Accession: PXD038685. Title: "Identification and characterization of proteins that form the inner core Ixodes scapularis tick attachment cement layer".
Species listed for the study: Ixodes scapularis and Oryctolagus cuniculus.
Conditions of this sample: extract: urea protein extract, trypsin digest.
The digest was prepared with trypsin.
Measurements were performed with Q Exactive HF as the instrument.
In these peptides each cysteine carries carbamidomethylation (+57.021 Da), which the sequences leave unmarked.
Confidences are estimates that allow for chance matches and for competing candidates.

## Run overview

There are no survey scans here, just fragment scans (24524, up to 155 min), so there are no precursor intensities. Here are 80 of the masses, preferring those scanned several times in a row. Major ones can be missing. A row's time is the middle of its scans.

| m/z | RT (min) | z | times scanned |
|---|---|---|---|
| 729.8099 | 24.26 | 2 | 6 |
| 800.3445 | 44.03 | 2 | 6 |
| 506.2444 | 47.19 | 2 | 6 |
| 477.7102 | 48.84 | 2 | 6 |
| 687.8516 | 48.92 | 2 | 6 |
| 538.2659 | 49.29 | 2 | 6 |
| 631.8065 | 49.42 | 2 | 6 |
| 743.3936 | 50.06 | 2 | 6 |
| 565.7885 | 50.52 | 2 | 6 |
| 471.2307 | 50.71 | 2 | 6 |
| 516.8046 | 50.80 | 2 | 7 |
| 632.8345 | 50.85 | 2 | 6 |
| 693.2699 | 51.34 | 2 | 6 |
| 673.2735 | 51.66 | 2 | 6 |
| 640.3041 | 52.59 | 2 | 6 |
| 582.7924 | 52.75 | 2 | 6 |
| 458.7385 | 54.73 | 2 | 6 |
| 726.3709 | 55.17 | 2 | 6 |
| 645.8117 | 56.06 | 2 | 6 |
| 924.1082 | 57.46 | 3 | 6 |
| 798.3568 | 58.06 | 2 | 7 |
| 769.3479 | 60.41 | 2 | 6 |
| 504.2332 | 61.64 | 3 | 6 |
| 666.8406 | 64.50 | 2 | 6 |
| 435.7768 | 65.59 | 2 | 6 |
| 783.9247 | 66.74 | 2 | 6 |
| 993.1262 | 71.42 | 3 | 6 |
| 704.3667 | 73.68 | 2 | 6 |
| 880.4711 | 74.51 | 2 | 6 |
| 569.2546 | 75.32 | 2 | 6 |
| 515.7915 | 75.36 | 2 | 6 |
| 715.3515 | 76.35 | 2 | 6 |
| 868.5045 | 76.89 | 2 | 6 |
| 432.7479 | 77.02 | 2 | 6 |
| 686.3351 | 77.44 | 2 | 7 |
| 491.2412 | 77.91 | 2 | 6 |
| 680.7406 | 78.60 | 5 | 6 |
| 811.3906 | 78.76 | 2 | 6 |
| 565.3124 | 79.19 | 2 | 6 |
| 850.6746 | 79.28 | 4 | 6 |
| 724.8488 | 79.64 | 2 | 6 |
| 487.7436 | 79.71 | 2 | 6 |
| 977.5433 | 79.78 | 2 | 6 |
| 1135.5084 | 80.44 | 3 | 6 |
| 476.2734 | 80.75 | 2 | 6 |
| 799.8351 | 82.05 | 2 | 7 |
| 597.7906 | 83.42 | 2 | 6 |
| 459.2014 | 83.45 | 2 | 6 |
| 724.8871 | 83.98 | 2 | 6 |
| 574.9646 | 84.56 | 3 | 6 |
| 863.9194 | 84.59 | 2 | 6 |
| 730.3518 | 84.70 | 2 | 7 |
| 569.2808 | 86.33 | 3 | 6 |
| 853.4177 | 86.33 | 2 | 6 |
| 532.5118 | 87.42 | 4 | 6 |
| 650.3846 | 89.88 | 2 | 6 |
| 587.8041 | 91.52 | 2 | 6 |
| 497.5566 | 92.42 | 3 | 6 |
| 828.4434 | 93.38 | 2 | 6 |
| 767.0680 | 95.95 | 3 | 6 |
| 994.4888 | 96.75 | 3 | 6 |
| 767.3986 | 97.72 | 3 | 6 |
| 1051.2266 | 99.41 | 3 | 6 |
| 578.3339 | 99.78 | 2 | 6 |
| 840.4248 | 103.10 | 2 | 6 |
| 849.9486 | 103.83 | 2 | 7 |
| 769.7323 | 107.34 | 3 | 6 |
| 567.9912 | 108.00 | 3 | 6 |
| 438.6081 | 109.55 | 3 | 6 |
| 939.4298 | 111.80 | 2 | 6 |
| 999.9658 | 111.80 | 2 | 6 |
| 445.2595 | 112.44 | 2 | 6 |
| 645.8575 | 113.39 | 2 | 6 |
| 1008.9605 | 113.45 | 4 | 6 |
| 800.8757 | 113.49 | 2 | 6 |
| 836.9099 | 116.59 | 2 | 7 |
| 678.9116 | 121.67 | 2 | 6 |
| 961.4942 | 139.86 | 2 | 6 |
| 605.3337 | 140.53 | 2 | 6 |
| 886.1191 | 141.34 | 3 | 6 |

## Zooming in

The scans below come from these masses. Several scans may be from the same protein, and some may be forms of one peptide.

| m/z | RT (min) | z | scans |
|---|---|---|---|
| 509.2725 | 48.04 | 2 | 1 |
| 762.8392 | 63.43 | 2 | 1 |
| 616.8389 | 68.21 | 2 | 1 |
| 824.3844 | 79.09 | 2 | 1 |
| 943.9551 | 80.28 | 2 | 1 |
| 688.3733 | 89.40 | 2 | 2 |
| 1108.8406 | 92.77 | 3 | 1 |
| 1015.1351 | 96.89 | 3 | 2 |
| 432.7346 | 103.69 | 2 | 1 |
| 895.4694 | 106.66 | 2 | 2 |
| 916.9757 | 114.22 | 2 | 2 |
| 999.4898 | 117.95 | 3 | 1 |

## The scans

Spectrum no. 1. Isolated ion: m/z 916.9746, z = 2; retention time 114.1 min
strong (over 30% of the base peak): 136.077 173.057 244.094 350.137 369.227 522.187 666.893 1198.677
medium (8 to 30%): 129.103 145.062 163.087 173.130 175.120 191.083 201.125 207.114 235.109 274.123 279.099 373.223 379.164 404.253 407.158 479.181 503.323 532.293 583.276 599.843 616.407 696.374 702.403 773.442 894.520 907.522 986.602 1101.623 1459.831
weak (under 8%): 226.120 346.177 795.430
Candidate sequences:
1. (carb)-EAYDLPDGAELIVGSIK	probable, 90%
From: Cuticular protein, putative (IscW_ISCW003242, B7PCB5)
Peak assignments: 129.10: y1-H2O; 136.08: imm. Y; 145.06: a1; 173.06: b1; 173.13: int(SI-CO); 201.13: int(SI); 207.11: int(AY-CO); 235.11: int(AY); 244.09: b2; 279.10: int(YD); 350.14: int(AYD); 379.16: a3; 404.25: y4; 407.16: b3; 503.32: y5; 522.19: b4; 583.28: int(PDGAEL); 599.84: y12^2; 616.41: y6; 795.43: y15^2; 986.60: y10; 1101.62: y11; 1198.68: y12

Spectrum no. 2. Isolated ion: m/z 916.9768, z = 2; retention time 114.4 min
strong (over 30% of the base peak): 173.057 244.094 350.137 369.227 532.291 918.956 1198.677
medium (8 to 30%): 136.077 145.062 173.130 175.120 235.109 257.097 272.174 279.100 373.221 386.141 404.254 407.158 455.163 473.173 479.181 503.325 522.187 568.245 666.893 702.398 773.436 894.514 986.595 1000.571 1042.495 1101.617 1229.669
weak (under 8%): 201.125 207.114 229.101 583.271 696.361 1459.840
Same precursor as scan 1 and at about the same time. The peaks in common include scan 1's b2, b3, b4, y4, y5, y10, y11 and y12.
Candidate sequences:
1. (carb)-EAYDLPDGAELIVGSIK	probable, 90%
From: Cuticular protein, putative (IscW_ISCW003242, B7PCB5)
Peak assignments: 136.08: imm. Y; 145.06: a1; 173.06: b1; 244.09: b2; 350.14: int(AYD); 404.25: y4; 407.16: b3; 503.33: y5; 522.19: b4; 986.60: y10; 1101.62: y11; 1198.68: y12
Probably mixed in: CLESIQTNLAGLYPPR, 2+, precursor 916.47. Ions: 175.12: y1; 272.17: y2; 369.23: y3; 532.29: y4; 702.40: y6; 773.44: y7; 1000.57: y9; 1229.67: y11

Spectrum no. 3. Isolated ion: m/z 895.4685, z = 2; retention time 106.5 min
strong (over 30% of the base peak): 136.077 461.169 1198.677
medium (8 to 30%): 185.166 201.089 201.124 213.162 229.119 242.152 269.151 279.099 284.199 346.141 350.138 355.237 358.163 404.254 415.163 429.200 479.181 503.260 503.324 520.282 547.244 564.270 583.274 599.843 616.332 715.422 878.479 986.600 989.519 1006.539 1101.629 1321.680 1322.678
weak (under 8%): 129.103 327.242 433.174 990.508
Compared with scan 1, the neutral mass is about 43.01 Da lighter. Shared peaks include that scan's y4, y5, y10, y11, y12 and y12^2. Moved by the same mass: that scan's b2 to 201.09, b4 to 479.18.
Candidate sequences:
1. EAYDLPDGAELIVGSIK	probable, 90%
From: Cuticular protein, putative (IscW_ISCW003242, B7PCB5)
Peak assignments: 129.10: y1-H2O; 136.08: imm. Y; 201.09: b2; 201.12: int(SI); 229.12: int(DL); 279.10: int(YD); 346.14: b3-H2O; 350.14: int(AYD); 404.25: y4; 461.17: b4-H2O; 479.18: b4; 503.32: y5; 583.27: int(PDGAEL); 599.84: y12^2; 986.60: y10; 1101.63: y11; 1198.68: y12
Probably mixed in: IVAALDTVQYVLNNGAK, 2+, precursor 895.00. Ions: 213.16: b2; 284.20: b3; 355.24: b4; 503.26: y5; 715.42: y7; 878.48: y8; 1006.54: y9; 1321.68: y12

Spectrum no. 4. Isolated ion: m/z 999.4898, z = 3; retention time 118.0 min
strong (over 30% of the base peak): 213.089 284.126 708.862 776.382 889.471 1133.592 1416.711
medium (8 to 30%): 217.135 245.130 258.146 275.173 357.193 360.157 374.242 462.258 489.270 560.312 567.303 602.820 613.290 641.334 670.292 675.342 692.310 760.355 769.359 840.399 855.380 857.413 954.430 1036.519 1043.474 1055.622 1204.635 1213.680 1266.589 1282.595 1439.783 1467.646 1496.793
Candidate sequences:
1. NAPDFFYVNDNIGIPDAPFLTDADVQK	confident, 99%
From: Cuticular protein, putative (IscW_ISCW003242, B7PCB5)
Peak assignments: 213.09: int(PD); 217.14: int(PF-CO); 245.13: int(PF); 258.15: y2-NH3; 275.17: y2; 284.13: int(APD); 360.16: int(PDF); 374.24: y3; 489.27: y4; 560.31: y5; 567.30: y10^2; 602.82: y11^2; 641.33: int(PDAPFL); 670.29: int(PDFFY); 675.34: y6; 692.31: b6; 708.86: y13^2; 769.36: int(PDFFYV); 776.38: y7; 855.38: b7; 889.47: y8; 954.43: b8; 1036.52: y9; 1133.59: y10; 1204.64: y11; 1416.71: y13; 1467.65: b13

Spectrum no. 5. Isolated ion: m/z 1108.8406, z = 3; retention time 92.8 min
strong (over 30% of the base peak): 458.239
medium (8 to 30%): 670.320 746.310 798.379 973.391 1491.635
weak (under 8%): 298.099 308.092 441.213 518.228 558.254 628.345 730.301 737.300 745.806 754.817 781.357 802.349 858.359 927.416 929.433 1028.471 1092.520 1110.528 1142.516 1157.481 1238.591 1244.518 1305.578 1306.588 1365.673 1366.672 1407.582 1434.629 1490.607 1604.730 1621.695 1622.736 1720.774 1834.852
Candidate sequences: unidentified

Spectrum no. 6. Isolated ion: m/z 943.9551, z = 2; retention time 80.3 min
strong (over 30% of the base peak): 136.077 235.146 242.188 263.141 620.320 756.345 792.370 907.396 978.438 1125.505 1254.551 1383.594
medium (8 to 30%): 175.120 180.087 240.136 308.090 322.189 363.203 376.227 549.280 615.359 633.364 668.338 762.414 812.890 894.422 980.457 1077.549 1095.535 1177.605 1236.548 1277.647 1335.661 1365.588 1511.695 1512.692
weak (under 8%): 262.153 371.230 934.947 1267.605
Candidate sequences:
1. VYLKEEFADGDAWTSR	confident, 99%
From: Calreticulin (IscW_ISCW008184, Q68HD1)
Peak assignments: 136.08: imm. Y; 175.12: y1; 235.15: a2; 242.19: int(LK); 262.15: y2; 263.14: b2; 363.20: y3; 371.23: int(LKE); 376.23: b3; 549.28: y4; 615.36: b5-H2O; 620.32: y5; 633.36: b5; 756.35: y13^2; 762.41: b6; 792.37: y7; 812.89: y14^2; 894.42: y15^2; 907.40: y8; 934.95: precursor-H2O^2; 978.44: y9; 1095.54: b9; 1125.51: y10; 1236.55: y11-H2O; 1254.55: y11; 1267.61: b11; 1365.59: y12-H2O; 1383.59: y12; 1511.70: y13; 1512.69: y13 13C

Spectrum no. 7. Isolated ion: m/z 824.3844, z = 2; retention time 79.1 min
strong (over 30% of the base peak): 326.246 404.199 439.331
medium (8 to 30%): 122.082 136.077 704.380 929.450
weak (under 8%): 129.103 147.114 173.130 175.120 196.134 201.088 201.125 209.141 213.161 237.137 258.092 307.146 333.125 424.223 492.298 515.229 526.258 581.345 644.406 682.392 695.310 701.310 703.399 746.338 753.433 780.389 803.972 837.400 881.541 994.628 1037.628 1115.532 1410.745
Candidate sequences:
1. SLTCAWPEEAVPCK	probable, 90%
From: Cuticular protein, putative (IscW_ISCW003242, B7PCB5)
Peak assignments: 129.10: y1-H2O; 147.11: y1; 173.13: a2; 201.13: b2; 307.15: y2; 333.13: int(TCA); 404.20: y3; 515.23: b5-H2O; 526.26: int(PEEAV); 701.31: b6-H2O; 929.45: y8; 1115.53: y9

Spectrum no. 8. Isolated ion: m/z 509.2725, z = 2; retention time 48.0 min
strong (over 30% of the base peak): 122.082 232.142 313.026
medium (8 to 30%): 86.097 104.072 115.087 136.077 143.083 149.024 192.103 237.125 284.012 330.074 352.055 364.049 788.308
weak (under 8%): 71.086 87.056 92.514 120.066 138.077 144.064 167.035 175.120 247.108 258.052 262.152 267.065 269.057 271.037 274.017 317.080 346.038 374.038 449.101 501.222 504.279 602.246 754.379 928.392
Candidate sequences:
1. AAASNVLESR	probable, 90%
From: Cuticular protein, putative (IscW_ISCW003242, B7PCB5)
Peak assignments: 86.10: imm. L/I; 87.06: imm. N; 115.09: a2; 143.08: b2; 175.12: y1; 262.15: y2; 504.28: y4

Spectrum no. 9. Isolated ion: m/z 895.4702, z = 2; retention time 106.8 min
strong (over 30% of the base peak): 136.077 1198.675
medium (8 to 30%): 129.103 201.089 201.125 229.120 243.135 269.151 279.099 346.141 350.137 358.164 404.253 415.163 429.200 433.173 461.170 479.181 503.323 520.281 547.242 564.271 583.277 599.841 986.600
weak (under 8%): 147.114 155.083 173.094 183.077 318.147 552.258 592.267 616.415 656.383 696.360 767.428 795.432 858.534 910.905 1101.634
Same precursor as scan 3 and at about the same time. The peaks in common include scan 3's b2, b4, y4, y5, y10, y11, y12 and y12^2.
Candidate sequences:
1. EAYDLPDGAELIVGSIK	confident, 99%
From: Cuticular protein, putative (IscW_ISCW003242, B7PCB5)
Peak assignments: 129.10: y1-H2O; 136.08: imm. Y; 147.11: y1; 173.09: a2; 183.08: b2-H2O; 201.09: b2; 201.13: int(SI); 229.12: int(DL); 243.14: int(EL); 279.10: int(YD); 346.14: b3-H2O; 350.14: int(AYD); 404.25: y4; 461.17: b4-H2O; 479.18: b4; 503.32: y5; 564.27: a5; 583.28: int(PDGAEL); 592.27: b5; 599.84: y12^2; 616.42: y6; 656.38: y13^2; 795.43: y15^2; 858.53: y8; 986.60: y10; 1101.63: y11; 1198.68: y12

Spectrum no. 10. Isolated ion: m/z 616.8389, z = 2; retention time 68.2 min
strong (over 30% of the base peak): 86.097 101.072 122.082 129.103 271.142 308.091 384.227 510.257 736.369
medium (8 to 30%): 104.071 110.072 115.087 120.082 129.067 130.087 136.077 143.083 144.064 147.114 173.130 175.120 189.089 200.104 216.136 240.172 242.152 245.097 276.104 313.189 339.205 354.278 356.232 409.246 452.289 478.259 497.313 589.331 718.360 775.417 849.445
Candidate sequences:
1. AAQLIPGYGQSK	probable, 90%
From: Cuticular protein, putative (IscW_ISCW003242, B7PCB5)
Peak assignments: 86.10: imm. L/I; 101.07: imm. Q; 115.09: a2; 129.10: y1-H2O; 130.09: y1-NH3; 136.08: imm. Y; 143.08: b2; 147.11: y1; 200.10: int(AQ); 216.14: y2-H2O; 242.15: int(QL); 271.14: b3; 313.19: int(AQL); 356.23: a4; 384.23: b4; 452.29: int(QLIP); 497.31: b5; 718.36: y7-H2O; 736.37: y7; 849.45: y8

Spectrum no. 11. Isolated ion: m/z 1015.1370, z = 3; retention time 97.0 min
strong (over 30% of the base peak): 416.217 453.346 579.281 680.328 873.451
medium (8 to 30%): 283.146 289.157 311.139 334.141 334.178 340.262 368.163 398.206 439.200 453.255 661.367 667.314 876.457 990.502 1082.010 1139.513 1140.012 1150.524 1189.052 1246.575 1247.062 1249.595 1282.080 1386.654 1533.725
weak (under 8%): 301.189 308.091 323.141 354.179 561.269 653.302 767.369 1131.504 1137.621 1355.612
Candidate sequences:
1. IGYFADVDNNCQIFHVCNPVTYPDGK	confident, 99%
From: Cuticular protein, putative (IscW_ISCW003242, B7PCB5)
Peak assignments: 283.15: int(YF-CO); 311.14: int(YF); 334.14: int(FAD); 334.18: b3; 368.16: int(GYF); 398.21: y4-H2O; 416.22: y4; 439.20: int(GYFA); 561.27: y5-H2O; 579.28: y5; 667.31: b6; 680.33: y6; 767.37: y13^2; 876.46: y8; 990.50: y9; 1082.01: y18^2; 1139.51: y19^2; 1140.01: y19^2 13C; 1150.52: y10; 1189.05: y20^2; 1246.58: y21^2; 1249.60: y11; 1282.08: y22^2; 1355.61: y23^2; 1386.65: y12; 1533.73: y13

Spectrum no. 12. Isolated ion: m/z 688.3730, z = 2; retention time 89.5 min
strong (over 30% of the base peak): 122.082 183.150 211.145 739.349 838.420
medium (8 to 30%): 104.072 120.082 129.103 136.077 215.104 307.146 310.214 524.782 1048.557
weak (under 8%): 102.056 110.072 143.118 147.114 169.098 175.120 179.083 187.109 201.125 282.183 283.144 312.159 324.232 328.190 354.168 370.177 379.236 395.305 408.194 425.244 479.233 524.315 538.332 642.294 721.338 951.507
Candidate sequences:
1. VDLPIVPYATCK	confident, 99%
From: Serine protease, putative (IscW_ISCW016684, B7P8D5)
Peak assignments: 129.10: y1-H2O; 136.08: imm. Y; 147.11: y1; 183.15: int(LP-CO); 187.11: a2; 211.15: int(LP); 215.10: b2; 307.15: y2; 310.21: int(PIV); 324.23: int(LPI); 328.19: b3; 370.18: y6^2; 408.19: y3; 425.24: b4; 479.23: y4; 524.78: y9^2; 538.33: b5; 642.29: y5; 721.34: y6-H2O; 739.35: y6; 838.42: y7; 951.51: y8; 1048.56: y9

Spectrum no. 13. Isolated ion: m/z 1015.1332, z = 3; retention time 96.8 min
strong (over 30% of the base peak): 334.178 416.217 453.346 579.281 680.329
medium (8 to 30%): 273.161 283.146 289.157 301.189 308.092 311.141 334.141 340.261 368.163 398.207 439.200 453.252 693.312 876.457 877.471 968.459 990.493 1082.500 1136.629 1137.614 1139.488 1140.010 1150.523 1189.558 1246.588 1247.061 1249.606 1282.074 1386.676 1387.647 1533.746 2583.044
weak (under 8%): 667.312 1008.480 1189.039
The same precursor as scan 11 and at about the same time. The peaks in common include scan 11's y8, y9, y10, y11, y12, y13, y20^2 and y22^2.
Candidate sequences:
1. IGYFADVDNNCQIFHVCNPVTYPDGK	probable, 90%
From: Cuticular protein, putative (IscW_ISCW003242, B7PCB5)
Peak assignments: 283.15: int(YF-CO); 311.14: int(YF); 334.14: int(FAD); 334.18: b3; 368.16: int(GYF); 398.21: y4-H2O; 416.22: y4; 439.20: int(GYFA); 579.28: y5; 667.31: b6; 680.33: y6; 876.46: y8; 990.49: y9; 1150.52: y10; 1189.04: y20^2; 1249.61: y11; 1282.07: y22^2; 1386.68: y12; 1533.75: y13

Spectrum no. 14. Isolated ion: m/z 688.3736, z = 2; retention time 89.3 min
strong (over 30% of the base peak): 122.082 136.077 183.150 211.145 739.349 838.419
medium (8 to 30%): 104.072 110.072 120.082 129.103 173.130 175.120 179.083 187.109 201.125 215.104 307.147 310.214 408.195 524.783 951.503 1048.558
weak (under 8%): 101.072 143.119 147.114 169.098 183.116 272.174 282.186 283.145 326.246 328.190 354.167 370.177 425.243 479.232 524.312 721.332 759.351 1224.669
Same precursor as scan 12 and at about the same time. Shared peaks include scan 12's y3, y4, y6, y6^2, y7, y8, y9 and y9^2.
Candidate sequences:
1. VDLPIVPYATCK	confident, 99%
From: Serine protease, putative (IscW_ISCW016684, B7P8D5)
Peak assignments: 129.10: y1-H2O; 136.08: imm. Y; 147.11: y1; 183.15: int(LP-CO); 187.11: a2; 211.15: int(LP); 215.10: b2; 307.15: y2; 310.21: int(PIV); 328.19: b3; 370.18: y6^2; 408.20: y3; 425.24: b4; 479.23: y4; 524.78: y9^2; 739.35: y6; 838.42: y7; 951.50: y8; 1048.56: y9

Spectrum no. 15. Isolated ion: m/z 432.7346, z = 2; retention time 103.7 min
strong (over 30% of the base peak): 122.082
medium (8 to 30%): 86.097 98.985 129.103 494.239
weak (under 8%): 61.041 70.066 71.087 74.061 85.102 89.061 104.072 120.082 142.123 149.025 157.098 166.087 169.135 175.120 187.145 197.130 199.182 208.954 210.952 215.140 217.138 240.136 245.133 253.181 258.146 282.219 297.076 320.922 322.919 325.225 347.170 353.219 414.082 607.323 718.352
Candidate sequences: unassigned

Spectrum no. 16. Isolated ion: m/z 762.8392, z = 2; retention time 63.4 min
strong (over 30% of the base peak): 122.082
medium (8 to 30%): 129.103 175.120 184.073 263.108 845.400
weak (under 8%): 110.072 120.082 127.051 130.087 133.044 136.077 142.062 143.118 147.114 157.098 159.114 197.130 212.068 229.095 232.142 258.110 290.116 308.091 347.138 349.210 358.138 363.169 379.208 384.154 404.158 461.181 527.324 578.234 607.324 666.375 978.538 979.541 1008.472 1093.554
Candidate sequences: no confident match

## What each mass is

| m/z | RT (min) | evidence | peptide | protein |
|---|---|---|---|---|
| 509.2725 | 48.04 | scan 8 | AAASNVLESR | Cuticular protein, putative (B7PCB5) |
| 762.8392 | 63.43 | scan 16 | unknown | - |
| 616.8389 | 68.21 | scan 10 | AAQLIPGYGQSK | Cuticular protein, putative (B7PCB5) |
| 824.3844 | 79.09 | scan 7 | SLTCAWPEEAVPCK | Cuticular protein, putative (B7PCB5) |
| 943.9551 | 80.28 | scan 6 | VYLKEEFADGDAWTSR | Calreticulin (Q68HD1) |
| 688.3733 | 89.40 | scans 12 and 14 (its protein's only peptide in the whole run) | VDLPIVPYATCK | Serine protease, putative (B7P8D5) (rests on one peptide) |
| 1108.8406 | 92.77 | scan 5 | unknown | - |
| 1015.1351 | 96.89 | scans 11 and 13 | IGYFADVDNNCQIFHVCNPVTYPDGK | Cuticular protein, putative (B7PCB5) |
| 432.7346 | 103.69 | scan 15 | unknown | - |
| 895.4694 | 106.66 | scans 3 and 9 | EAYDLPDGAELIVGSIK | Cuticular protein, putative (B7PCB5) |
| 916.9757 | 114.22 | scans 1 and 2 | (carb)-EAYDLPDGAELIVGSIK | Cuticular protein, putative (B7PCB5) |
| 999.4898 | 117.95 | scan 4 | NAPDFFYVNDNIGIPDAPFLTDADVQK | Cuticular protein, putative (B7PCB5) |

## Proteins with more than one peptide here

- Scans 1, 2, 3, 4, 7, 8, 9, 10, 11 and 13: 6 peptides of Cuticular protein, putative (IscW_ISCW003242, B7PCB5). These scans cover residues 106-122, 131-156 and 176-238 of its 246 residues.